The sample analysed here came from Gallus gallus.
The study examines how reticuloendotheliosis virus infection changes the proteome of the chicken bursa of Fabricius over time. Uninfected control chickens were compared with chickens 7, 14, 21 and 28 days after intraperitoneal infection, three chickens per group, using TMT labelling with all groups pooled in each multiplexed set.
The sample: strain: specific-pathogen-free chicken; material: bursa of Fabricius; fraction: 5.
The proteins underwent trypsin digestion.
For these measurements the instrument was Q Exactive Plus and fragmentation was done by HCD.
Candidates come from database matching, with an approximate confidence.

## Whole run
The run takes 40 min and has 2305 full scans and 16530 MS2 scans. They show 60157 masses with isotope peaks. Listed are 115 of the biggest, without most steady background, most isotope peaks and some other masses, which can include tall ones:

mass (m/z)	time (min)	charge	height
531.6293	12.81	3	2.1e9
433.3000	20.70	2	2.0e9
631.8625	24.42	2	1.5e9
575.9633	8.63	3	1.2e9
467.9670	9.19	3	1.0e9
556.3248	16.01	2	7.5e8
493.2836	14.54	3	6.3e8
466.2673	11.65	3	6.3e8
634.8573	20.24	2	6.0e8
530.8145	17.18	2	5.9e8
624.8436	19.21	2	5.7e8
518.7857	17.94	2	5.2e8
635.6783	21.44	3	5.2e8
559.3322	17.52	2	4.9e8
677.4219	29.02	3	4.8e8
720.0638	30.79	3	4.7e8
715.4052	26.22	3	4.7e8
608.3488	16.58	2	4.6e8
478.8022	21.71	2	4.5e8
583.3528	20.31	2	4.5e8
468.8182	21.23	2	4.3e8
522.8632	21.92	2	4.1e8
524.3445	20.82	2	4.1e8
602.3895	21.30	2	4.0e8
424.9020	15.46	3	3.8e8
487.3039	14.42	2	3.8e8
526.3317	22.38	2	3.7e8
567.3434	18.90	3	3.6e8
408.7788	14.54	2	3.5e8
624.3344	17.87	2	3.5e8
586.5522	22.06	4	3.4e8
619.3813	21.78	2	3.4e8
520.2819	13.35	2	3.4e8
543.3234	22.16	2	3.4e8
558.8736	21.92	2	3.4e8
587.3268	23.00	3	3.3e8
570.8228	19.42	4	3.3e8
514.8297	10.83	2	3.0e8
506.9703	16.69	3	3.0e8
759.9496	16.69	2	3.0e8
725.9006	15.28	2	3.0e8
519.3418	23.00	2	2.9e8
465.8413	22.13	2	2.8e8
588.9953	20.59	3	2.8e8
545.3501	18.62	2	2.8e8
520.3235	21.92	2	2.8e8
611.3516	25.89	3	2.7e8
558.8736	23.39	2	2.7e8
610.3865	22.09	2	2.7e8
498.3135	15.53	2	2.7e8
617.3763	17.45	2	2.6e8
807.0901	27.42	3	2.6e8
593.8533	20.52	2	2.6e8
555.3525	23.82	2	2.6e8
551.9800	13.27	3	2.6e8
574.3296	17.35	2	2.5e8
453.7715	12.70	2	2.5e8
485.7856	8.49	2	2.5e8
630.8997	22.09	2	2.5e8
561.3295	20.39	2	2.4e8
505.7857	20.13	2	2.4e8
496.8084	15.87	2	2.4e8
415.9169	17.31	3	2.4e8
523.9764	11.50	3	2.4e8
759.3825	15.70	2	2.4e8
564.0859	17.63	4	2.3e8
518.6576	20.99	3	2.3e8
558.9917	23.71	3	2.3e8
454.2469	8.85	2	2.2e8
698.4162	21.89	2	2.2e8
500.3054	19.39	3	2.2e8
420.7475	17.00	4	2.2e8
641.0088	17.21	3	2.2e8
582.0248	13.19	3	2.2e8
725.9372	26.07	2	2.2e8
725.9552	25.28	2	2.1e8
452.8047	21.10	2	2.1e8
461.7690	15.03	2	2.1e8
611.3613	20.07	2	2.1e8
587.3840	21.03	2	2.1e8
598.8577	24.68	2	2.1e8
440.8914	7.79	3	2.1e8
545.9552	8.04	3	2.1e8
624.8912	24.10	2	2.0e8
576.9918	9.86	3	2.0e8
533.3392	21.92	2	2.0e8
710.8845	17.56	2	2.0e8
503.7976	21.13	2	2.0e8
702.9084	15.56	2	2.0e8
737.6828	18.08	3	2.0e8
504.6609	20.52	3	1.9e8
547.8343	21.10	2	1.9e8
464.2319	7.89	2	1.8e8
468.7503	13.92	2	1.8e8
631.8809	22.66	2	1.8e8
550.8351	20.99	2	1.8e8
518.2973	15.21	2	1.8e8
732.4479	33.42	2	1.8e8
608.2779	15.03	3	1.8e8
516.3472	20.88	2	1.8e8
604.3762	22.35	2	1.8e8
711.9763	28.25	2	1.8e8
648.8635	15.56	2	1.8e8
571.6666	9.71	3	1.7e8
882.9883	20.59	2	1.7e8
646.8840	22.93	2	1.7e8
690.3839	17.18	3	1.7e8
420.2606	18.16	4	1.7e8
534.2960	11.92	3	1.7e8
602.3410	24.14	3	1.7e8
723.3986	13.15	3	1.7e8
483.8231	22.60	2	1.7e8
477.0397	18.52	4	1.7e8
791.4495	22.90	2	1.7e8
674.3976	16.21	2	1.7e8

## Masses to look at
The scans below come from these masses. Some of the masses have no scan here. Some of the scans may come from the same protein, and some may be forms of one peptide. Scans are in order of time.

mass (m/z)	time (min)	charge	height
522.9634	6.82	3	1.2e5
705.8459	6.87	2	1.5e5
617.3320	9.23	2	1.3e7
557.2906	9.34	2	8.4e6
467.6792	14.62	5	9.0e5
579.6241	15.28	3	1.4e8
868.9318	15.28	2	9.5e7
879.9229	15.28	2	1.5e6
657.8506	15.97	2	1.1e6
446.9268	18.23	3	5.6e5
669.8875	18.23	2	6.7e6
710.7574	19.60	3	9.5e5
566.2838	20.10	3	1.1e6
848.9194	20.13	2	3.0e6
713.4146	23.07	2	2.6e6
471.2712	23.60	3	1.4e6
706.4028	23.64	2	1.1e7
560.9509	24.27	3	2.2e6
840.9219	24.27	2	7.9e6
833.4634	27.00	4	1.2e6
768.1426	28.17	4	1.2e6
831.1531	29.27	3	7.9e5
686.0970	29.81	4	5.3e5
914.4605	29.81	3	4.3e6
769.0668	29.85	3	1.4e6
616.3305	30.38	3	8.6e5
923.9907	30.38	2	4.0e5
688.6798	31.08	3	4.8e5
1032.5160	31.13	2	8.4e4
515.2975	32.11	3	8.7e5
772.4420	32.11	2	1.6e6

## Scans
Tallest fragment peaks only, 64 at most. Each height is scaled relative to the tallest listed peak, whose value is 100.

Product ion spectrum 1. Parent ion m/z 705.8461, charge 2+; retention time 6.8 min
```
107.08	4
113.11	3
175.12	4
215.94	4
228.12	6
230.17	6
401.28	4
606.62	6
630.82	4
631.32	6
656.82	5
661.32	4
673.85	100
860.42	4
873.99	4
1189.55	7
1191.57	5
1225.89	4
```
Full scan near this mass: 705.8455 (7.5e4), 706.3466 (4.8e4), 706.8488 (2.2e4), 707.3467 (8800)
Ranked matches: no peptide assigned

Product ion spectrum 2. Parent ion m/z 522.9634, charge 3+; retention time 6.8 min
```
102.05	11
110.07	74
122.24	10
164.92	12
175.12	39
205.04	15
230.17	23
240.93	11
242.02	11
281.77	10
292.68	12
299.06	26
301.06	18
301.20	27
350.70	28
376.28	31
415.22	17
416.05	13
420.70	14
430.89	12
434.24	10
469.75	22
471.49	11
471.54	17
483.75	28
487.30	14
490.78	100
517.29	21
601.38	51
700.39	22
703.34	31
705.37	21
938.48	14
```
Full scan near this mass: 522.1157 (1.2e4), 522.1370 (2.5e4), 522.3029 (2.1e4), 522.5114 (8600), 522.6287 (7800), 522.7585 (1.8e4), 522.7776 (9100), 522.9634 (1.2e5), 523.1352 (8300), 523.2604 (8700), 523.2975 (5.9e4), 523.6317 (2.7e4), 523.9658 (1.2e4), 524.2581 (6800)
Ranked matches:
1) [+229.1629]-RAQDEHPQK[+229.1629] 0.90
Source protein: Myosin IXB (MYO9B, A0A8V1AFP8)
Ion assignments:
* 110.07 = H immonium
* 601.38 = y3
* 376.28 = y1
* 350.70 = b4^2
* 483.75 = b6^2
* 301.20 = y3^2
* 230.17 = intact tag
* 700.39 = b4
* 517.29 = p-17^3
* 415.22 = b5^2
* 487.30 = y2-17
* 292.68 = y3-17^2
* 102.05 = E immonium
* 434.24 = y5^2

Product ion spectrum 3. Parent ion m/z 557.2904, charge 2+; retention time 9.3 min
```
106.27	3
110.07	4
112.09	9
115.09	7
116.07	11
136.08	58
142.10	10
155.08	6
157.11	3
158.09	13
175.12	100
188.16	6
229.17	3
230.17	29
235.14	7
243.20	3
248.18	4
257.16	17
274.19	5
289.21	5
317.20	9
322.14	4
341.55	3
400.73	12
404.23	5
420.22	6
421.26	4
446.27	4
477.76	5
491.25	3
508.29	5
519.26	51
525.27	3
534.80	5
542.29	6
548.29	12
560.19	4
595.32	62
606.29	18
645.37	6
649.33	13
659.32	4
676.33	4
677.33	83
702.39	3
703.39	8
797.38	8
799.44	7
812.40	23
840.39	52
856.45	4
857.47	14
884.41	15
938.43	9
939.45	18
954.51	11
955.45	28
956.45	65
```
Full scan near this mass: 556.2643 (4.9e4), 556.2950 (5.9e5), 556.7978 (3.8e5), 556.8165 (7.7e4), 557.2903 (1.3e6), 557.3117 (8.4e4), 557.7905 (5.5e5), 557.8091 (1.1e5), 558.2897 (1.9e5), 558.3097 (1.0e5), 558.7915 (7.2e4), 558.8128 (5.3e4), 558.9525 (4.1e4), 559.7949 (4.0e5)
Ranked matches:
1) [+229.1629]-SSDSAYVR 0.99
Source protein: Myosin IXB (MYO9B, A0A8V1AFP8)
Ion assignments:
* 175.12 = y1
* 677.33 = b5
* 595.32 = y5
* 136.08 = Y immonium
* 840.39 = b6
* 519.26 = b3
* 230.17 = intact tag
* 812.40 = a6
* 606.29 = b4
* 257.16 = y2-17
* 158.09 = y1-17
* 649.33 = a5
* 548.29 = p-18^2
* 317.20 = b1
* 112.09 = R-17 immonium
* 797.38 = y7
* 420.22 = y3-17
* 274.19 = y2
* 404.23 = b2
* 289.21 = a1
* 508.29 = y4
* 322.14 = internal SAY
* 659.32 = b5-18
* 157.11 = y1-18

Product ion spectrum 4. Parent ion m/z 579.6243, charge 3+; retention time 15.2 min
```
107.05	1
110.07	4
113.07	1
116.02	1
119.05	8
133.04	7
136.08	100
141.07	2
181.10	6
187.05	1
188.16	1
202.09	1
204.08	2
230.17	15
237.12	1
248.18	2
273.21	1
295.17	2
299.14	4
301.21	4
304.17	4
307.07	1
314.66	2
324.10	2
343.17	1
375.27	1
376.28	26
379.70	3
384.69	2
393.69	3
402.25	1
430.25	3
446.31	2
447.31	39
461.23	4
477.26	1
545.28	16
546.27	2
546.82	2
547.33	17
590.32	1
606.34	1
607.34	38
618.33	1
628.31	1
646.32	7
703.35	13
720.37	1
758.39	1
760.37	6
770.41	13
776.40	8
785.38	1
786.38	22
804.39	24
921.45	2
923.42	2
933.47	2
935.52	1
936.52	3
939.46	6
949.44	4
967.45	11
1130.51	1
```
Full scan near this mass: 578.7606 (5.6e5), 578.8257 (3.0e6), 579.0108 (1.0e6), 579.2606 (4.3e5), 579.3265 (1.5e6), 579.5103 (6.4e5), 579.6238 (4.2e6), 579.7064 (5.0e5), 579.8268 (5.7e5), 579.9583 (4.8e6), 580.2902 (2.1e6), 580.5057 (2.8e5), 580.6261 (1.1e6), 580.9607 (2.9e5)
Ranked matches:
1) [+229.1629]-AEDTGTYYC[+57.0215]AK[+229.1629] 0.99
Source protein: Ig-like domain-containing protein (A0A8V0XEJ0)
Ion assignments:
* 136.08 = Y immonium
* 447.31 = y2
* 607.34 = y3
* 376.28 = y1
* 804.39 = b6
* 786.38 = b6-18
* 545.28 = b3
* 230.17 = intact tag
* 770.41 = y4
* 703.35 = b5
* 967.45 = b7
* 776.40 = a6
* 646.32 = b4
* 133.04 = C(cam) immonium
* 939.46 = a7
* 949.44 = b7-18
* 301.21 = b1
* 304.17 = y3^2
* 430.25 = b2
* 546.27 = y7^2
* 933.47 = y5
* 324.10 = internal YC[+57.0215]
* 273.21 = a1
* 618.33 = a4
* 590.32 = y3-17
* 1130.51 = b8
* 402.25 = a2
* 628.31 = b4-18

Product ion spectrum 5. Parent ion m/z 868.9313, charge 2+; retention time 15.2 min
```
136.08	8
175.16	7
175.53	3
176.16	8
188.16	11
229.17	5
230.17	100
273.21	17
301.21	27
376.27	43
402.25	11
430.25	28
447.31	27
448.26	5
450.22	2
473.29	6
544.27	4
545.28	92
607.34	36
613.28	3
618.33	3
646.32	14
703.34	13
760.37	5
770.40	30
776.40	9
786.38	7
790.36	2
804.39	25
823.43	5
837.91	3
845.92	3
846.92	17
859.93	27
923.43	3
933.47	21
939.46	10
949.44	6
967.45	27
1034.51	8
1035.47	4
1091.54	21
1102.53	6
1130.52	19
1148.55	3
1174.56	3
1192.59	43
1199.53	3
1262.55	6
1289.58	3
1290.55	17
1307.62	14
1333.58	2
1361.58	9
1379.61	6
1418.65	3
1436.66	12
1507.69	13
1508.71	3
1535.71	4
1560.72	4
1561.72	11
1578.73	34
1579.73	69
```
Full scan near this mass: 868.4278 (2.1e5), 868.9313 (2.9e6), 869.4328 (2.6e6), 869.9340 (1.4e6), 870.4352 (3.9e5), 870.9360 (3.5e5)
The same neutral mass as scan 4, in a different charge state and at about the same time. Shared peaks include scan 4's b6, b7, b8, y1, y2, y3, y4 and y5.
Ranked matches:
1) [+229.1629]-AEDTGTYYC[+57.0215]AK[+229.1629] 0.99
Source protein: Ig-like domain-containing protein (A0A8V0XEJ0)
Ion assignments:
* 230.17 = intact tag
* 545.28 = b3
* 1192.59 = y8
* 376.27 = y1
* 607.34 = y3
* 770.40 = y4
* 430.25 = b2
* 859.93 = p-18^2
* 301.21 = b1
* 447.31 = y2
* 967.45 = b7
* 804.39 = b6
* 933.47 = y5
* 1091.54 = y7
* 1130.52 = b8
* 273.21 = a1
* 1290.55 = b9
* 1307.62 = y9
* 646.32 = b4
* 703.34 = b5
* 1436.66 = y10
* 402.25 = a2
* 939.46 = a7
* 1361.58 = b10
* 776.40 = a6
* 1034.51 = y6
* 136.08 = Y immonium
* 786.38 = b6-18
* 949.44 = b7-18
* 1262.55 = a9
* 1102.53 = a8
* 618.33 = a4
* 1418.65 = y10-18
* 1333.58 = a10

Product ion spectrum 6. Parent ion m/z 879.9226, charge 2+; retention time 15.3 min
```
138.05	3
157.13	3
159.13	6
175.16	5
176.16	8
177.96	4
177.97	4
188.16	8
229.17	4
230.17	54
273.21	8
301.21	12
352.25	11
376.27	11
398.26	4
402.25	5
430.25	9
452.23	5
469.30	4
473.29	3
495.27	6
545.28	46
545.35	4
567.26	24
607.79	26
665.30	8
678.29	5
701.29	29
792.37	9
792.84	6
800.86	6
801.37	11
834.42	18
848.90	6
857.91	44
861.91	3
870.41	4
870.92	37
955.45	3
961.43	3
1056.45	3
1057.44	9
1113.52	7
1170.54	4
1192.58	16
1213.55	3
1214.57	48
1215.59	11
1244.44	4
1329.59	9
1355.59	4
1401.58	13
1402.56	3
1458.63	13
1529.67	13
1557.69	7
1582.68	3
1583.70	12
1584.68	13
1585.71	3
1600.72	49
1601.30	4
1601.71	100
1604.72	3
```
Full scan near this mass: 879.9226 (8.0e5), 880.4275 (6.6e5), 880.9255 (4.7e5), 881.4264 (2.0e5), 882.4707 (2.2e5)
Ranked matches: none found

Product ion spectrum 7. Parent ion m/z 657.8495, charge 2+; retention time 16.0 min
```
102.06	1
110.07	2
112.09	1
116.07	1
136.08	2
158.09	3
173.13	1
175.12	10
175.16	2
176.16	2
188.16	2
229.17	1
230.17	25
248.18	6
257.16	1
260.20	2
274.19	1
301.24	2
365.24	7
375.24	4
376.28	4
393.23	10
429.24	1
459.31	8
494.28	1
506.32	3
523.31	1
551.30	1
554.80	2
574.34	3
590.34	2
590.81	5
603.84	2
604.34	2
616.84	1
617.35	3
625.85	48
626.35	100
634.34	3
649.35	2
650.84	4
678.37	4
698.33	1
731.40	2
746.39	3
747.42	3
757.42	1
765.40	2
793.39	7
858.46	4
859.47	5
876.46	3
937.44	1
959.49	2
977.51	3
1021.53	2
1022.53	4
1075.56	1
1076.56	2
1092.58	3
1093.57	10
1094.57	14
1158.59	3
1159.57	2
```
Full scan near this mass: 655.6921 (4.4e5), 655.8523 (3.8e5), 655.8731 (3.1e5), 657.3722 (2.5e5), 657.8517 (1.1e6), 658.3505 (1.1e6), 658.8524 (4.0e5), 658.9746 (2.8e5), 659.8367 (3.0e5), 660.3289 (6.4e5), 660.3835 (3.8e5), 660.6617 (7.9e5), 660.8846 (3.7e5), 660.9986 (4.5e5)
Ranked matches:
1) [+229.1629]-YTGM[+15.9949]LETVR 0.90
Source protein: Myosin IXB (MYO9B, A0A8V1AFP8)
Ion assignments:
* 625.85 = p-64^2
* 230.17 = intact tag
* 175.12 = y1
* 393.23 = b1
* 365.24 = a1
* 375.24 = y3
* 858.46 = y8-64
* 876.46 = b6-64
* 746.39 = y6-18
* 634.34 = b4-64
* 977.51 = b7-64
* 617.35 = y5
* 158.09 = y1-17
* 136.08 = Y immonium
* 257.16 = y2-17
* 102.06 = E immonium
* 494.28 = b2
* 698.33 = b4
* 757.42 = y7-64
* 112.09 = R-17 immonium
* 551.30 = b3
* 523.31 = a3
* 274.19 = y2

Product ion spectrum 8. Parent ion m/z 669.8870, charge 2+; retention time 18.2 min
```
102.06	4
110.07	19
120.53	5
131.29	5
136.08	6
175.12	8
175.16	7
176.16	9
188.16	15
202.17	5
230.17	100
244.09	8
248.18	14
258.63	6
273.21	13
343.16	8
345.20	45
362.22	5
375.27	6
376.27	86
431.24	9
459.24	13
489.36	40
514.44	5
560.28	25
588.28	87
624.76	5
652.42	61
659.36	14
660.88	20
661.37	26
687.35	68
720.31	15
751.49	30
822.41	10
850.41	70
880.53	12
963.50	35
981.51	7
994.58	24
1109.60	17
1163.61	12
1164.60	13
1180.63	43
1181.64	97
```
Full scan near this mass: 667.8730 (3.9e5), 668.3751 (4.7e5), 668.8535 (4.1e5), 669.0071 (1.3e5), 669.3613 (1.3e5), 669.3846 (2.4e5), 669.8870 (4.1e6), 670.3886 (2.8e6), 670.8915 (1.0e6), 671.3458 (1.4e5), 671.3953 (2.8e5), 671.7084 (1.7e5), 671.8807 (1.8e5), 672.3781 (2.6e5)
Ranked matches:
1) [+229.1629]-DNEVYIK[+229.1629] 0.99
Source protein: Protein O-glucosyltransferase 2 (KDELC1, E1BSM9)
Ion assignments:
* 230.17 = intact tag
* 588.28 = b3
* 376.27 = y1
* 850.41 = b5
* 687.35 = b4
* 652.42 = y3
* 345.20 = b1
* 489.36 = y2
* 963.50 = b6
* 751.49 = y4
* 661.37 = p-17^2
* 560.28 = a3
* 994.58 = y6
* 660.88 = p-18^2
* 659.36 = a4
* 459.24 = b2
* 880.53 = y5
* 822.41 = a5
* 431.24 = a2
* 343.16 = internal NEV
* 244.09 = internal NE
* 136.08 = Y immonium
* 102.06 = E immonium

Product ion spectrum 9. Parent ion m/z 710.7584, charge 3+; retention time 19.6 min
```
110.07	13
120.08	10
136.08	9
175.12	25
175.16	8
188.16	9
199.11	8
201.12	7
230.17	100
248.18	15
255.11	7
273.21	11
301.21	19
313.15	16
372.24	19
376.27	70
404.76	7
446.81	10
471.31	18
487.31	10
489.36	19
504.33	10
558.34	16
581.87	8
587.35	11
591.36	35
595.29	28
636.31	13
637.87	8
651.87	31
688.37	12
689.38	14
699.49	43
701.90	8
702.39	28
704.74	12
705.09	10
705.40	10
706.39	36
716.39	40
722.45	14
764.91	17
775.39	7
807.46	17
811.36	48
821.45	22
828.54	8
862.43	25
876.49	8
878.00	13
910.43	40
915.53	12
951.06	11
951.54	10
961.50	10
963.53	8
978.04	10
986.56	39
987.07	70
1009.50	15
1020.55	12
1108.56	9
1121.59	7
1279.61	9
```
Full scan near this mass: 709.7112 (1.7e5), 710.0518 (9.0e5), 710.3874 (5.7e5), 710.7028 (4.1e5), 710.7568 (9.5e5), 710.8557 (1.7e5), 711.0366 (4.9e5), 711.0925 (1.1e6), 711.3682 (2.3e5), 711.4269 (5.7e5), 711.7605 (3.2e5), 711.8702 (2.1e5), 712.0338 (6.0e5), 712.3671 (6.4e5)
Ranked matches:
1) [+229.1629]-AAVSEK[+229.1629]EEEPIIK[+229.1629] 0.99
Source protein: Autophagy related 2A (ATG2A, A0A1D5P759)
Ion assignments:
* 230.17 = intact tag
* 376.27 = y1
* 699.49 = y4
* 716.39 = b9^2
* 651.87 = b8^2
* 821.45 = b11^2
* 489.36 = y2
* 301.21 = b1
* 372.24 = b2
* 471.31 = b3
* 764.91 = b10^2
* 558.34 = b4
* 722.45 = y8^2
* 878.00 = b12^2
* 915.53 = y12^2
* 273.21 = a1
* 587.35 = b7^2
* 828.54 = y5

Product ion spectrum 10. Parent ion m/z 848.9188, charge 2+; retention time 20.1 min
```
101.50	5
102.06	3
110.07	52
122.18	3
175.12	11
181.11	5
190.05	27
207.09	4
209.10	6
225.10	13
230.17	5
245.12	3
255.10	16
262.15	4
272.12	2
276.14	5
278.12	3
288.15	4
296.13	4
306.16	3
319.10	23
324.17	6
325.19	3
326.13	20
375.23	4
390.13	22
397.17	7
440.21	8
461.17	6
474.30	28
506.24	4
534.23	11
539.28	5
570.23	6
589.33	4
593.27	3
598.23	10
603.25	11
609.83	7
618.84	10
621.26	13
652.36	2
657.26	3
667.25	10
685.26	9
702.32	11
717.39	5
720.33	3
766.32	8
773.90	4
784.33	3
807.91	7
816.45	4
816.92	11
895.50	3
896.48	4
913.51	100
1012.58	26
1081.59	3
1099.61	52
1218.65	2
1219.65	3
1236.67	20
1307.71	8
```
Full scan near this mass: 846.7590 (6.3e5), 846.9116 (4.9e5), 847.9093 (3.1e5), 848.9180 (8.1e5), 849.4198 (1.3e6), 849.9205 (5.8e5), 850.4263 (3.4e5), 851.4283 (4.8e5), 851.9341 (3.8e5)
Ranked matches:
1) [+42.0106]-M[+15.9949]EAAHSVPVQDVLSR 0.99
Source protein: Sarcoplasmic/endoplasmic reticulum calcium ATPase 3 (ATP2A3, Q9YGL9)
Ion assignments:
* 913.51 = y8
* 110.07 = H immonium
* 1099.61 = y10
* 474.30 = y4
* 190.05 = b1
* 1012.58 = y9
* 319.10 = b2
* 390.13 = b3
* 1236.67 = y11
* 326.13 = b3-64
* 255.10 = b2-64
* 225.10 = internal HS
* 621.26 = b6-64
* 175.12 = y1
* 816.92 = p-64^2
* 534.23 = b5-64
* 598.23 = b5
* 618.84 = y11^2
* 667.25 = b6-18
* 685.26 = b6
* 440.21 = internal PVQD
* 1307.71 = y12
* 766.32 = b7-18
* 397.17 = b4-64
* 609.83 = y11-18^2
* 209.10 = internal AH
* 324.17 = internal HSV
* 570.23 = a5
* 461.17 = b4
* 181.11 = internal AH-28
* 539.28 = internal PVQDV
* 717.39 = y6
* 207.09 = internal HS-18
* 589.33 = y5
* 375.23 = y3
* 296.13 = internal AHS
* 896.48 = y8-17
* 816.45 = y7
* 262.15 = y2
* 720.33 = b7-64
* 784.33 = b7
* 657.26 = a6
* 102.06 = E immonium
* 306.16 = internal HSV-18
* 245.12 = y2-17
* 895.50 = y8-18
* 325.19 = internal PVQ
* 278.12 = internal AHS-18
* 1081.59 = y10-18
* 1219.65 = y11-17
* 1218.65 = y11-18
* 652.36 = internal PVQDVL
* 272.12 = internal EAA

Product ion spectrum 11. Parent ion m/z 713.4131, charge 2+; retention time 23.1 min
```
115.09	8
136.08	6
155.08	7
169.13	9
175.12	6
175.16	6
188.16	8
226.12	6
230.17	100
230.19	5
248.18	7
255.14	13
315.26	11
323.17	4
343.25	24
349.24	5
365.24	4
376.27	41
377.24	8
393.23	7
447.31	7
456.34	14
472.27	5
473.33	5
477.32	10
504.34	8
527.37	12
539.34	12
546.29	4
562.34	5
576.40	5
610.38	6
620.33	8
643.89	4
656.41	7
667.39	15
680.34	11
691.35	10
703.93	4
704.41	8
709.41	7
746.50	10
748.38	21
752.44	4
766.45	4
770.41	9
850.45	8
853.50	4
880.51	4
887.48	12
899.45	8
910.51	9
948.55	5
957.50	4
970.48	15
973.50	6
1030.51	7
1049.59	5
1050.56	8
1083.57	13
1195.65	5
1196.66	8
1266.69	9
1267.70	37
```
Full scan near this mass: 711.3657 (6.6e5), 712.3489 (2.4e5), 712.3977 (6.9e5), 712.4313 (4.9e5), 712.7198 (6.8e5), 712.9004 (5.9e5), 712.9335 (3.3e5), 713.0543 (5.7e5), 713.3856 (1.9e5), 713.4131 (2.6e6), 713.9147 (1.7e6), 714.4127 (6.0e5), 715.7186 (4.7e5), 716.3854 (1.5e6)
Ranked matches:
1) [+229.1629]-LLAEC[+57.0215]AYK[+229.1629] 0.99
Source protein: Immunoglobulin superfamily containing leucine rich repeat (ISLR, A0A8V0ZHD6)
Ion assignments:
* 230.17 = intact tag
* 376.27 = y1
* 343.25 = b1
* 970.48 = y6
* 456.34 = b2
* 1083.57 = y7
* 887.48 = b6
* 539.34 = y2
* 527.37 = b3
* 315.26 = a1
* 770.41 = y4
* 899.45 = y5
* 1050.56 = b7
* 704.41 = p-18^2
* 656.41 = b4
* 136.08 = Y immonium
* 610.38 = y3
Apparently also in the isolation window: [+229.1629]-FQDAGPQGPVGSVYQK[+229.1629], charge 3, m/z 712.72; its peaks: y2 504.34, b3 620.33, y3 667.39, b5 748.38, y5 853.50, y6 910.51, b8 1030.51

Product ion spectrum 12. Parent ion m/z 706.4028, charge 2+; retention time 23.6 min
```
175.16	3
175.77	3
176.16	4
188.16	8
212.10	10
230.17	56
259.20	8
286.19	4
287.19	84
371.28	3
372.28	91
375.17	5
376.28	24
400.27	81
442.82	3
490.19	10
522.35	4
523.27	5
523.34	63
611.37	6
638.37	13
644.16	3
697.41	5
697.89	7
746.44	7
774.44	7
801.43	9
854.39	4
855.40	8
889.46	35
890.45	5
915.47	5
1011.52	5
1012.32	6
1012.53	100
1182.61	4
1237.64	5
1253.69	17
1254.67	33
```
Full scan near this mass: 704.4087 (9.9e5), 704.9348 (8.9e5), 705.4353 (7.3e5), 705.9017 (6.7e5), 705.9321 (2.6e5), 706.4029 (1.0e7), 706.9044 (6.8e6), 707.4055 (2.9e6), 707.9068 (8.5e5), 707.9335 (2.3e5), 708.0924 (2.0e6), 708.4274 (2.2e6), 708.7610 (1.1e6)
Ranked matches:
1) [+229.1629]-GIPNYDFK[+229.1629] 0.99
Source protein: Ubiquitin recognition factor in ER-associated degradation protein 1 (UFD1, A0A8V0ZZT4)
Ion assignments:
* 1012.53 = y6
* 372.28 = a2
* 287.19 = b1
* 400.27 = b2
* 523.34 = y2
* 230.17 = intact tag
* 889.46 = b6
* 376.28 = y1
* 638.37 = y3
* 212.10 = internal PN
* 490.19 = internal PNYD
* 801.43 = y4
* 259.20 = a1
* 746.44 = a5
* 774.44 = b5
* 697.89 = p-17^2
* 611.37 = b4
* 915.47 = y5
* 375.17 = internal PNY

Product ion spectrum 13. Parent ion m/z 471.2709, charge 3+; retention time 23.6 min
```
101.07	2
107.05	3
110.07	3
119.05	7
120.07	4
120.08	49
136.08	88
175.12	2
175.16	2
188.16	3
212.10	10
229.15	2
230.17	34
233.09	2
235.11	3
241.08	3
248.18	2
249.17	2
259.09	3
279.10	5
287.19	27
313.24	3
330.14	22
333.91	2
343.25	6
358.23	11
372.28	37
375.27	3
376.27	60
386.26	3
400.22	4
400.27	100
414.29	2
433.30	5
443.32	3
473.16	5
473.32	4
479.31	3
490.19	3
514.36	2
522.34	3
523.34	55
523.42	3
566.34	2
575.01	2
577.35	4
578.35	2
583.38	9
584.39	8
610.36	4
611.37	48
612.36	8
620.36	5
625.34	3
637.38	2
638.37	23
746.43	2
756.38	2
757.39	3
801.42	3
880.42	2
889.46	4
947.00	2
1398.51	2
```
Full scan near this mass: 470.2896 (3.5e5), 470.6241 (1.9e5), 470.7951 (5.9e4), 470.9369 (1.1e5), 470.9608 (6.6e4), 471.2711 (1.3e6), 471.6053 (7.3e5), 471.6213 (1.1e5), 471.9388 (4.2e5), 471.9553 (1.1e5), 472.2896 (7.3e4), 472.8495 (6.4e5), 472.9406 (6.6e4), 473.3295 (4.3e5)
Same neutral mass as scan 12, at another charge and at about the same time. The peaks in common include scan 12's b1, b2, b4, b6, y1, y2 and y3.
Ranked matches:
1) [+229.1629]-GIPNYDFK[+229.1629] 0.99
Source protein: Ubiquitin recognition factor in ER-associated degradation protein 1 (UFD1, A0A8V0ZZT4)
Ion assignments:
* 400.27 = b2
* 136.08 = Y immonium
* 376.27 = y1
* 523.34 = y2
* 120.08 = F immonium
* 611.37 = b4
* 372.28 = a2
* 230.17 = intact tag
* 287.19 = b1
* 638.37 = y3
* 212.10 = internal PN
* 583.38 = a4
* 620.36 = y3-18
* 279.10 = internal YD
* 889.46 = b6
* 479.31 = b3-18
* 490.19 = internal PNYD

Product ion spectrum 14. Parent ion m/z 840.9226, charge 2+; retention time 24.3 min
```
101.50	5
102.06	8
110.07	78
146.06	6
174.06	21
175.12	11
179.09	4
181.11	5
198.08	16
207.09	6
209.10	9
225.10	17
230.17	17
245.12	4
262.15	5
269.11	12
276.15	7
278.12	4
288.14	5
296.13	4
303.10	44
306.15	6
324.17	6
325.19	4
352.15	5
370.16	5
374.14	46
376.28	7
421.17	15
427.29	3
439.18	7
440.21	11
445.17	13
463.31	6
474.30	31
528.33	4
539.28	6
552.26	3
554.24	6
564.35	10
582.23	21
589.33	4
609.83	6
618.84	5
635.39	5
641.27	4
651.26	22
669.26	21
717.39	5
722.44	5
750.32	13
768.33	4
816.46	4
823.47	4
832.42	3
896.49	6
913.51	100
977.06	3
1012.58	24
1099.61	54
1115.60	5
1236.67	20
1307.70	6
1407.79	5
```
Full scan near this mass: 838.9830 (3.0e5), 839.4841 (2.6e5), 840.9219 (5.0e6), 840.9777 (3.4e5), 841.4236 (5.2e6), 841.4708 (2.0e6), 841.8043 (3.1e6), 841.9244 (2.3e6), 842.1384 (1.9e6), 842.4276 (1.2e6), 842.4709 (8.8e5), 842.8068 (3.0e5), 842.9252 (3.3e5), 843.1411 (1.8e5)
Relative to scan 10, the neutral mass is about 15.99 Da lighter. The peaks in common include scan 10's y6, y7, y8, y9, y10, y11, y11^2 and y12. Moved by the same mass: that scan's b1 to 174.06, b2 to 303.10, b3 to 374.14, b4 to 445.17, b5 to 582.23.
Ranked matches:
1) [+42.0106]-MEAAHSVPVQDVLSR 0.99
Source protein: Sarcoplasmic/endoplasmic reticulum calcium ATPase 3 (ATP2A3, Q9YGL9)
Ion assignments:
* 913.51 = y8
* 110.07 = H immonium
* 1099.61 = y10
* 374.14 = b3
* 303.10 = b2
* 474.30 = y4
* 1012.58 = y9
* 651.26 = b6-18
* 174.06 = b1
* 669.26 = b6
* 582.23 = b5
* 1236.67 = y11
* 225.10 = internal HS
* 750.32 = b7-18
* 445.17 = b4
* 440.21 = internal PVQD
* 175.12 = y1
* 209.10 = internal AH
* 102.06 = E immonium
* 539.28 = internal PVQDV
* 146.06 = a1
* 554.24 = a5
* 306.15 = internal HSV-18
* 207.09 = internal HS-18
* 1307.70 = y12
* 324.17 = internal HSV
* 609.83 = y11-18^2
* 896.49 = y8-17
* 618.84 = y11^2
* 181.11 = internal AH-28
* 262.15 = y2
* 717.39 = y6
* 245.12 = y2-17
* 296.13 = internal AHS
* 325.19 = internal PVQ
* 768.33 = b7
* 278.12 = internal AHS-18
* 816.46 = y7
* 641.27 = a6
* 589.33 = y5

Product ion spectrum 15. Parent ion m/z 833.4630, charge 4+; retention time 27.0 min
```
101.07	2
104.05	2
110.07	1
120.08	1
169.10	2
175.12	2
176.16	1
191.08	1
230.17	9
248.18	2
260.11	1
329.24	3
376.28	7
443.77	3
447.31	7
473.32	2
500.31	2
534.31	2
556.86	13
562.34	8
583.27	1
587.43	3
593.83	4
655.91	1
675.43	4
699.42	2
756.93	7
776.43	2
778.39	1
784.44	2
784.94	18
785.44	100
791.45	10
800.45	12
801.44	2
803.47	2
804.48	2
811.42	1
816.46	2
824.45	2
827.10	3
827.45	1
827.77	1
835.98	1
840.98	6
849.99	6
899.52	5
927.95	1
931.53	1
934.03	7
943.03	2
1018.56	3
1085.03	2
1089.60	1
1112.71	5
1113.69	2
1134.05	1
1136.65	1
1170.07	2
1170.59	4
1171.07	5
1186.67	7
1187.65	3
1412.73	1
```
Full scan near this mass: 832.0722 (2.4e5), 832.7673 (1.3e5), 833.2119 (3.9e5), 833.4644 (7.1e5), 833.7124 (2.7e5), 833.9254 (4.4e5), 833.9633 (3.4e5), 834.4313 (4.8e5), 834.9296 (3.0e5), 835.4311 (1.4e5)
Ranked matches:
1) [+229.1629]-K[+229.1629]PSDLLPTSDSVVSMQPASQQIDAK[+229.1629] selected as M+1 0.99
Source protein: Myosin IXB (MYO9B, A0A8V1AFP8)
Ion assignments:
* 556.86 = b6^2
* 800.45 = b11^2
* 791.45 = b11-18^2
* 230.17 = intact tag
* 562.34 = y3
* 1186.67 = y9
* 376.28 = y1
* 447.31 = y2
* 756.93 = b10^2
* 934.03 = b14-18^2
* 849.99 = b12^2
* 840.98 = b12-18^2
* 1112.71 = b6
* 899.52 = b13^2
* 593.83 = y9^2
* 675.43 = y4
* 587.43 = b1
* 443.77 = b4^2
* 1018.56 = y7
* 169.10 = internal PA
* 804.48 = y5 iso1
* 104.05 = M immonium
* 943.03 = b14^2
* 803.47 = y5
* 500.31 = b5^2
* 699.42 = b9^2
* 101.07 = Q immonium
* 260.11 = internal MQ
* 655.91 = b8^2
* 931.53 = y6
* 1089.60 = y8

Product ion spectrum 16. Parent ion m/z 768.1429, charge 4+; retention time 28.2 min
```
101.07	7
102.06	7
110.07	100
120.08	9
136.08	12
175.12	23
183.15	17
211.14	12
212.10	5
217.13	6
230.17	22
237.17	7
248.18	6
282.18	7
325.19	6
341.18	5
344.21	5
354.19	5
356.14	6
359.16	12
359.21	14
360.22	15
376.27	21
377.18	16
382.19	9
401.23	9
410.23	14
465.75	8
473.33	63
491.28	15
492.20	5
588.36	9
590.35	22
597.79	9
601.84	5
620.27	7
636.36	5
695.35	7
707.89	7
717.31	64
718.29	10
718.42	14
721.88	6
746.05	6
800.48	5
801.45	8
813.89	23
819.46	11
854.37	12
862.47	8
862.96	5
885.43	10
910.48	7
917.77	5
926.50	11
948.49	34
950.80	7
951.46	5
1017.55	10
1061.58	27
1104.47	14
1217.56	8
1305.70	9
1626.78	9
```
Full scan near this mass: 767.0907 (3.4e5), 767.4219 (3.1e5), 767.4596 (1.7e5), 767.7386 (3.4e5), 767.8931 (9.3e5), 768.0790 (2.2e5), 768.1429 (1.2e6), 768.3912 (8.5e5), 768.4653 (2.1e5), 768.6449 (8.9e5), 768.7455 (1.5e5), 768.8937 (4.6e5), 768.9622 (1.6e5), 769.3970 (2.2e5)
Ranked matches:
1) [+229.1629]-NFVQTELPFHPLAQISYHPQDSDR selected as M+1 0.99
Source protein: Sortilin (SORT1, A0A8V0ZV62)
Ion assignments:
* 110.07 = H immonium
* 717.31 = y6
* 948.49 = b6
* 1061.58 = b7
* 813.89 = y14^2
* 175.12 = y1
* 230.17 = intact tag
* 590.35 = b3
* 183.15 = internal LP-28
* 377.18 = y3
* 491.28 = b2
* 1104.47 = y9
* 211.14 = internal LP
* 136.08 = Y immonium
* 359.16 = y6^2
* 854.37 = y7
* 819.46 = b5
* 926.50 = b14^2
* 1017.55 = b16-18^2
* 1626.78 = y14
* 120.08 = F immonium
* 1305.70 = b9
* 382.19 = internal PFH
* 862.47 = b13^2
* 801.45 = b5-18
* 1217.56 = y10
* 102.06 = E immonium
* 282.18 = internal PLA
* 620.27 = y5
* 101.07 = Q immonium
* 721.88 = b10^2
* 492.20 = y4
* 344.21 = b1

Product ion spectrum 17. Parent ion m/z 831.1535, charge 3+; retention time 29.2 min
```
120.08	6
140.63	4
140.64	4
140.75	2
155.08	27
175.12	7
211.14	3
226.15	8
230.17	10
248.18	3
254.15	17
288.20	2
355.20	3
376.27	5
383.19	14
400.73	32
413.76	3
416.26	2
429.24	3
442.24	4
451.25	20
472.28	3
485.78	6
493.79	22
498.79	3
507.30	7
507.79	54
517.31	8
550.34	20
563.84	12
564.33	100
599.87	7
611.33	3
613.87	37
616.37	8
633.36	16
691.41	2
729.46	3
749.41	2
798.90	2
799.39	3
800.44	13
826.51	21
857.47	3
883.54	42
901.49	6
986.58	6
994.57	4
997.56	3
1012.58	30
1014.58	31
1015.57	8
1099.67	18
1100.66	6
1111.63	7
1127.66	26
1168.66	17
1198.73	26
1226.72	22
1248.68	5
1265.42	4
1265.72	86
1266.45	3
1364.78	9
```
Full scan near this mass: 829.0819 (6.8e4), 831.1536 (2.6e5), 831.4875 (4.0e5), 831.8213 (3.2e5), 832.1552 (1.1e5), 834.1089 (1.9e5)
Ranked matches:
1) [+229.1629]-LREGDTIIVPGVEGPIVTQIR 0.99
Source protein: Eukaryotic translation initiation factor 5B (EIF5B, A0A8V0YTY9)
Ion assignments:
* 564.33 = b8^2
* 1265.72 = y12
* 507.79 = b7^2
* 883.54 = y8
* 613.87 = b9^2
* 400.73 = b5^2
* 1014.58 = b7
* 1012.58 = y9
* 155.08 = internal PG
* 1198.73 = a9
* 1127.66 = b8
* 1226.72 = b9
* 826.51 = y7
* 451.25 = b6^2
* 1099.67 = a8
* 1168.66 = y11
* 254.15 = internal VPG
* 633.36 = y12^2
* 383.19 = internal PGVE
* 800.44 = b5
* 230.17 = intact tag
* 1364.78 = y13
* 517.31 = y4
* 616.37 = y5
* 1111.63 = y10
* 175.12 = y1
* 901.49 = b6
* 986.58 = a7
* 1248.68 = y12-17
* 994.57 = y9-18
* 442.24 = b6-18^2
* 997.56 = b7-17
* 413.76 = y7^2
* 498.79 = b7-18^2
* 211.14 = internal PI
* 729.46 = y6
* 288.20 = y2
* 416.26 = y3

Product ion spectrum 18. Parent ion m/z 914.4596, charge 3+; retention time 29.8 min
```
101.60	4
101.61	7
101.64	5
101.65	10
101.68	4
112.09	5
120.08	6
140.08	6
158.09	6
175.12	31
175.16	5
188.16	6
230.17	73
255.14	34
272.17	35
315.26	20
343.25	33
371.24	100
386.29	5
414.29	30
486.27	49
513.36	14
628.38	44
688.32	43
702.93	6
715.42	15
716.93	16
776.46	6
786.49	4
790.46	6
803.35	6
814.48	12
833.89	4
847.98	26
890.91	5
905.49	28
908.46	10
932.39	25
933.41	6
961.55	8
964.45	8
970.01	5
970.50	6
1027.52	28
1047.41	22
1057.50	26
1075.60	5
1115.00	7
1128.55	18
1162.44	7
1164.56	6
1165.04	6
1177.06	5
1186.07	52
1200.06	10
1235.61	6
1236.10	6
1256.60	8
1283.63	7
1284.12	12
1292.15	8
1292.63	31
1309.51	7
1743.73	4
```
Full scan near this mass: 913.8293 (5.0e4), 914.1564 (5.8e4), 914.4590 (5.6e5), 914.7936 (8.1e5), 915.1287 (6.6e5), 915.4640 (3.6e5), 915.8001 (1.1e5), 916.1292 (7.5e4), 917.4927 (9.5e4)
Ranked matches:
1) [+229.1629]-LAVDSVFNK[+229.1629]FDDEDSDDVPR 0.99
Source protein: RNA-binding protein 25 (RBM25, A0A8V0ZFJ7)
Ion assignments:
* 371.24 = y3
* 230.17 = intact tag
* 1186.07 = b17^2
* 486.27 = y4
* 628.38 = b4
* 688.32 = y6
* 272.17 = y2
* 255.14 = y2-17
* 343.25 = b1
* 175.12 = y1
* 414.29 = b2
* 1027.52 = b14^2
* 905.49 = b12^2
* 847.98 = b11^2
* 1057.50 = y16^2
* 932.39 = y8
* 1047.41 = y9
* 315.26 = a1
* 1128.55 = b16^2
* 716.93 = b9^2
* 715.42 = b5
* 513.36 = b3
* 814.48 = b6
* 1284.12 = b19^2
* 1200.06 = y19^2
* 908.46 = p-18^3
* 961.55 = b7
* 964.45 = y14^2
* 1309.51 = y11
* 1162.44 = y10
* 1115.00 = y17^2
* 970.50 = b13^2 iso1
* 803.35 = y7
* 790.46 = b10^2
* 120.08 = F immonium
* 158.09 = y1-17
* 1075.60 = b8
* 386.29 = a2
* 890.91 = y13^2
* 970.01 = b13^2
* 1177.06 = b17-18^2
* 112.09 = R-17 immonium
* 786.49 = a6
* 833.89 = y12^2

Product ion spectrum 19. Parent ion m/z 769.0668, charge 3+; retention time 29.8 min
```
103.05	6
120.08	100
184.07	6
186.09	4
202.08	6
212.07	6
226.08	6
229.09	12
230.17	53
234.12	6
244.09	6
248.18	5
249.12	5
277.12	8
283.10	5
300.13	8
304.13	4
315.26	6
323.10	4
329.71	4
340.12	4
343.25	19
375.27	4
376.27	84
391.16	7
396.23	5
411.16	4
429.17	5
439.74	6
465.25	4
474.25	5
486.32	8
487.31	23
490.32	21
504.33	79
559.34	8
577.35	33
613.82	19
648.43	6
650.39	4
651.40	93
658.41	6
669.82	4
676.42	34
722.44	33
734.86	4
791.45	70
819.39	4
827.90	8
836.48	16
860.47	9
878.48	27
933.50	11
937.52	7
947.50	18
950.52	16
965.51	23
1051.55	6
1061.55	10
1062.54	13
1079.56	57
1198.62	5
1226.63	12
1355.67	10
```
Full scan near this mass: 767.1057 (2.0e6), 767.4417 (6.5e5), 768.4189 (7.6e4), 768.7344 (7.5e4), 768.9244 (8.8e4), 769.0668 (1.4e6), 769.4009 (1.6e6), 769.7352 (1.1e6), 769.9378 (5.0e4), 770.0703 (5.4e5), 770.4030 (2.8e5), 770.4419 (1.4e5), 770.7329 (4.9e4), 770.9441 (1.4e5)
Ranked matches:
1) [+229.1629]-LFSVDSSNFENNAFQK[+229.1629] 0.99
Source protein: diphthine methyl ester synthase (DPH5, F1P418)
Ion assignments:
* 120.08 = F immonium
* 651.40 = y3
* 376.27 = y1
* 504.33 = y2
* 791.45 = b5
* 1079.56 = b8
* 230.17 = intact tag
* 676.42 = b4
* 577.35 = b3
* 722.44 = y4
* 878.48 = b6
* 965.51 = b7
* 487.31 = y2-17
* 490.32 = b2
* 343.25 = b1
* 613.82 = y8^2
* 947.50 = b7-18
* 950.52 = y6
* 836.48 = y5
* 1062.54 = b8-17
* 229.09 = internal NN
* 1226.63 = b9
* 933.50 = y6-17
* 1061.55 = b8-18
* 1355.67 = b10
* 860.47 = b6-18
* 277.12 = internal FE
* 300.13 = internal NNA
* 559.34 = b3-18
* 486.32 = y2-18
* 937.52 = a7
* 391.16 = internal NFE
* 648.43 = a4
* 226.08 = internal EN-18
* 658.41 = b4-18
* 184.07 = internal SN-18
* 315.26 = a1
* 244.09 = internal EN
* 202.08 = internal SN
* 249.12 = internal FE-28
* 429.17 = internal ENNA
* 186.09 = internal NA

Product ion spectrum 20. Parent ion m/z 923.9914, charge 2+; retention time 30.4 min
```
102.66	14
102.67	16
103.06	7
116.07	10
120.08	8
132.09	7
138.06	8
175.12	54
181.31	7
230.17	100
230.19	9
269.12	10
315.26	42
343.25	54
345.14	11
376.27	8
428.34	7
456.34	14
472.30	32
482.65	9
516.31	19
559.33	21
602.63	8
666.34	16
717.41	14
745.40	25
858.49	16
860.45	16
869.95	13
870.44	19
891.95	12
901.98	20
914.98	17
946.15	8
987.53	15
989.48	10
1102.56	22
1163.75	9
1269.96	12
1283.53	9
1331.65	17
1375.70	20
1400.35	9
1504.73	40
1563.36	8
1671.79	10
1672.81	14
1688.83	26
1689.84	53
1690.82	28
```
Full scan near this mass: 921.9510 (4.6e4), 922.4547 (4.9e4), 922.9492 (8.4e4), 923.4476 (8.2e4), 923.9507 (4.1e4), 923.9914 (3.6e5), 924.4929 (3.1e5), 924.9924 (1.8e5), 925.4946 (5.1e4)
Ranked matches:
1) [+229.1629]-IESWLETNELVER 0.99
Source protein: (E3-independent) E2 ubiquitin-conjugating enzyme (UBE2O, A0A8V1ACU3)
Ion assignments:
* 230.17 = intact tag
* 175.12 = y1
* 343.25 = b1
* 315.26 = a1
* 1504.73 = y12
* 472.30 = b2
* 745.40 = b4
* 1102.56 = y9
* 559.33 = b3
* 1375.70 = y11
* 516.31 = y4
* 914.98 = p-18^2
* 1331.65 = b9
* 860.45 = y7
* 858.49 = b5
* 987.53 = b6
* 717.41 = a4
* 345.14 = internal ETN
* 989.48 = y8

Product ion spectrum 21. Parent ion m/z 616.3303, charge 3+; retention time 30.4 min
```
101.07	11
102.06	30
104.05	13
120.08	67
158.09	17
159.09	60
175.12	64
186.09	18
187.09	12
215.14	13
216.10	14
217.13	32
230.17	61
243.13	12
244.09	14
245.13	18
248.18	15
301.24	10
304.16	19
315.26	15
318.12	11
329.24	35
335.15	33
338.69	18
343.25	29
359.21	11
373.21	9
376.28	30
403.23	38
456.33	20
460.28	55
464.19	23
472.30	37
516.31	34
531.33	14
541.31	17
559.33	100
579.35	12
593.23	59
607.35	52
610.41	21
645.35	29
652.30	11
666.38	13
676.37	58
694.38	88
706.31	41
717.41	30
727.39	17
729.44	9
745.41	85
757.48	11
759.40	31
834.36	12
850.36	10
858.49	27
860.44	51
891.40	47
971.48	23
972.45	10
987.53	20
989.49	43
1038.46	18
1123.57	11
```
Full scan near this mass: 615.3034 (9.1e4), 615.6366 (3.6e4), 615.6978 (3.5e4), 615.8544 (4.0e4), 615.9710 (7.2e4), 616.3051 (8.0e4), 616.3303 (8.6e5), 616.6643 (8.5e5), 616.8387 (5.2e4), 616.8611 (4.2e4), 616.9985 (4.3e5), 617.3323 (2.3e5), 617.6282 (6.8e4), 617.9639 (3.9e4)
The same neutral mass as scan 20, in a different charge state and at about the same time. Shared peaks include scan 20's b3, b4, b5, b6, y1, y4, y7 and y8.
Ranked matches:
1) [+229.1629]-IESWLETNELVER 0.99
Source protein: (E3-independent) E2 ubiquitin-conjugating enzyme (UBE2O, A0A8V1ACU3)
Ion assignments:
* 559.33 = b3
* 745.41 = b4
* 175.12 = y1
* 230.17 = intact tag
* 159.09 = W immonium
* 860.44 = y7
* 989.49 = y8
* 403.23 = y3
* 472.30 = b2
* 516.31 = y4
* 759.40 = y6
* 102.06 = E immonium
* 717.41 = a4
* 645.35 = y5
* 343.25 = b1
* 858.49 = b5
* 971.48 = y8-18
* 987.53 = b6
* 304.16 = y2
* 727.39 = b4-18
* 541.31 = b3-18
* 158.09 = y1-17
* 315.26 = a1
* 216.10 = internal TN
* 244.09 = internal NE
* 531.33 = a3
* 215.14 = internal LE-28
* 243.13 = internal LE
* 972.45 = y8-17

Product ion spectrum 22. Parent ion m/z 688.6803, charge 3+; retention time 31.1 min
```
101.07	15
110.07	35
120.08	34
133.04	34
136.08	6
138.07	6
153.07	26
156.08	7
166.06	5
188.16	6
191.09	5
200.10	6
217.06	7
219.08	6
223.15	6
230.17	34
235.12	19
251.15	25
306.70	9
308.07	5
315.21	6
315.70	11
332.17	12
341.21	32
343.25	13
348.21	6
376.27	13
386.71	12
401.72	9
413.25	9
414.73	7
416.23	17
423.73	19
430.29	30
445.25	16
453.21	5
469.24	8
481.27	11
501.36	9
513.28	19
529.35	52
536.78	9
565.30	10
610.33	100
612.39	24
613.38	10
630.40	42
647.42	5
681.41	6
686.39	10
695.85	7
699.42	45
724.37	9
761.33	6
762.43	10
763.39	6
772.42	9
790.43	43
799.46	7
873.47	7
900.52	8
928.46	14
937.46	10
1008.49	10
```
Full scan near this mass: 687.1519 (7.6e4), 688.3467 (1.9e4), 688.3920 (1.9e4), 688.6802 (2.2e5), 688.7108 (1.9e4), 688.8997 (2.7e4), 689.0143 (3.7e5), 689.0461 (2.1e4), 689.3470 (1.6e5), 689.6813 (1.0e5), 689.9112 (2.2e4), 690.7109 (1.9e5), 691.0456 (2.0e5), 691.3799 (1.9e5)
Ranked matches:
1) [+229.1629]-LSVTC[+57.0215]M[+15.9949]AQGFNPPHLF 0.99
Source protein: Ig-like domain-containing protein (A0A8V0XEJ0)
Ion assignments:
* 610.33 = y5
* 529.35 = b3
* 790.43 = b5
* 630.40 = b4
* 110.07 = H immonium
* 120.08 = F immonium
* 230.17 = intact tag
* 133.04 = C(cam) immonium
* 430.29 = b2
* 251.15 = internal HL
* 612.39 = b4-18
* 235.12 = internal PH
* 513.28 = y4
* 416.23 = y3
* 445.25 = internal PPHL
* 101.07 = Q immonium
* 928.46 = y8
* 343.25 = b1
* 332.17 = internal PPH
* 937.46 = b6
* 1008.49 = b7
* 762.43 = a5
* 772.42 = b5-18
* 501.36 = a3
* 724.37 = y6
* 873.47 = b6-64
* 219.08 = internal M[+15.9949]A
* 223.15 = internal HL-28
* 200.10 = internal AQ
* 308.07 = internal C[+57.0215]M[+15.9949]
* 191.09 = internal M[+15.9949]A-28

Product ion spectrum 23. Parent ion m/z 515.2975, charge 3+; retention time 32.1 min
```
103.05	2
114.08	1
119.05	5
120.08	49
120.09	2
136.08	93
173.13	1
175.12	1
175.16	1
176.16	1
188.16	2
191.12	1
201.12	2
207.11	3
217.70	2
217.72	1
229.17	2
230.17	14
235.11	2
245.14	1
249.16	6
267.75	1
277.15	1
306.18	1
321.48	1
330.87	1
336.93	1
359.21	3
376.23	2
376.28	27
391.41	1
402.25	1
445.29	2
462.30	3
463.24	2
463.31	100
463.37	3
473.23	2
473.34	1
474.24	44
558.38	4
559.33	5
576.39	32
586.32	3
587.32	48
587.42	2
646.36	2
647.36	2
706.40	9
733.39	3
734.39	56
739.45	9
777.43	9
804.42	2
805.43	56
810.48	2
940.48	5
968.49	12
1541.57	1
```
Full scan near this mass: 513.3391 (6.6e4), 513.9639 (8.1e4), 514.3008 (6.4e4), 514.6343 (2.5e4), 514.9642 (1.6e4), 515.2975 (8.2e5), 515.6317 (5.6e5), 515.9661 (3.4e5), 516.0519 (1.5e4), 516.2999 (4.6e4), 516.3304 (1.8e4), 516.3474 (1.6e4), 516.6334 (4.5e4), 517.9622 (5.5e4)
Ranked matches:
1) [+229.1629]-EDIFAYLSK[+229.1629] 0.99
Source protein: Myosin IXB (MYO9B, A0A8V1AFP8)
Ion assignments:
* 463.31 = y2
* 136.08 = Y immonium
* 734.39 = b4
* 805.43 = b5
* 120.08 = F immonium
* 587.32 = b3
* 474.24 = b2
* 576.39 = y3
* 376.28 = y1
* 230.17 = intact tag
* 968.49 = b6
* 739.45 = y4
* 706.40 = a4
* 777.43 = a5
* 249.16 = internal YL-28
* 559.33 = a3
* 558.38 = y3-18
* 359.21 = b1
* 207.11 = internal AY-28
* 810.48 = y5
* 235.11 = internal AY
* 201.12 = internal LS
* 173.13 = internal LS-28
* 277.15 = internal YL

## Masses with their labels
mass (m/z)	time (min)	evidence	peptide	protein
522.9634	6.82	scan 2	[+229.1629]-RAQDEHPQK[+229.1629]	MYO9B
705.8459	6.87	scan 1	no label	-
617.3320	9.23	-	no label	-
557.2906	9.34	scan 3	[+229.1629]-SSDSAYVR	MYO9B
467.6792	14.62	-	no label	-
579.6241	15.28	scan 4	[+229.1629]-AEDTGTYYC[+57.0215]AK[+229.1629]	Ig-like domain-containing protein (A0A8V0XEJ0)
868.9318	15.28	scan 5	[+229.1629]-AEDTGTYYC[+57.0215]AK[+229.1629]	Ig-like domain-containing protein (A0A8V0XEJ0)
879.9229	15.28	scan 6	no label	-
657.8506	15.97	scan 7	[+229.1629]-YTGM[+15.9949]LETVR	MYO9B
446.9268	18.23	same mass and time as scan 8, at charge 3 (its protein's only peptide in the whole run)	[+229.1629]-DNEVYIK[+229.1629]	KDELC1 (rests on one peptide)
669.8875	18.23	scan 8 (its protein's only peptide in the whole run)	[+229.1629]-DNEVYIK[+229.1629]	KDELC1 (rests on one peptide)
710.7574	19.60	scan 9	[+229.1629]-AAVSEK[+229.1629]EEEPIIK[+229.1629]	ATG2A
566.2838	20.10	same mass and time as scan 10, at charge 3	[+42.0106]-M[+15.9949]EAAHSVPVQDVLSR	ATP2A3
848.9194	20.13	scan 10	[+42.0106]-M[+15.9949]EAAHSVPVQDVLSR	ATP2A3
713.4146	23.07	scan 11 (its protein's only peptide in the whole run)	[+229.1629]-LLAEC[+57.0215]AYK[+229.1629]	ISLR (rests on one peptide)
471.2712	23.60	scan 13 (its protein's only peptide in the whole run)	[+229.1629]-GIPNYDFK[+229.1629]	UFD1 (rests on one peptide)
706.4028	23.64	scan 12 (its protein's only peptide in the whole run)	[+229.1629]-GIPNYDFK[+229.1629]	UFD1 (rests on one peptide)
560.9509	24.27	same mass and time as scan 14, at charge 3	[+42.0106]-MEAAHSVPVQDVLSR	ATP2A3
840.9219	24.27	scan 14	[+42.0106]-MEAAHSVPVQDVLSR	ATP2A3
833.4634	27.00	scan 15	[+229.1629]-K[+229.1629]PSDLLPTSDSVVSMQPASQQIDAK[+229.1629] selected as M+1	MYO9B
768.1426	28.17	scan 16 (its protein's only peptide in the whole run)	[+229.1629]-NFVQTELPFHPLAQISYHPQDSDR selected as M+1	SORT1 (rests on one peptide)
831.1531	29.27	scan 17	[+229.1629]-LREGDTIIVPGVEGPIVTQIR	EIF5B
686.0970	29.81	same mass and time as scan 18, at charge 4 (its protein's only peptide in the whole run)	[+229.1629]-LAVDSVFNK[+229.1629]FDDEDSDDVPR	RBM25 (rests on one peptide)
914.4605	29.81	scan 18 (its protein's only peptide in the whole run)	[+229.1629]-LAVDSVFNK[+229.1629]FDDEDSDDVPR	RBM25 (rests on one peptide)
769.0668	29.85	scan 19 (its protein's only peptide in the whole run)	[+229.1629]-LFSVDSSNFENNAFQK[+229.1629]	DPH5 (rests on one peptide)
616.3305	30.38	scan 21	[+229.1629]-IESWLETNELVER	UBE2O
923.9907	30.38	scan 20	[+229.1629]-IESWLETNELVER	UBE2O
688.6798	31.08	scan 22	[+229.1629]-LSVTC[+57.0215]M[+15.9949]AQGFNPPHLF	Ig-like domain-containing protein (A0A8V0XEJ0)
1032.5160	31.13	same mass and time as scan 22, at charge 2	[+229.1629]-LSVTC[+57.0215]M[+15.9949]AQGFNPPHLF	Ig-like domain-containing protein (A0A8V0XEJ0)
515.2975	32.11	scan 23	[+229.1629]-EDIFAYLSK[+229.1629]	MYO9B
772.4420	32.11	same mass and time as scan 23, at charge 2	[+229.1629]-EDIFAYLSK[+229.1629]	MYO9B

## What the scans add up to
- Scans 2, 3, 7, 15 and 23: 5 peptides of Myosin IXB (MYO9B, A0A8V1AFP8). These scans cover residues 93-101, 664-671, 899-907, 939-947 and 1426-1450 of its 2069 residues.
- Scans 4, 5 and 22: 2 peptides of Ig-like domain-containing protein (A0A8V0XEJ0). These scans cover residues 38-48 and 408-423 of its 569 residues.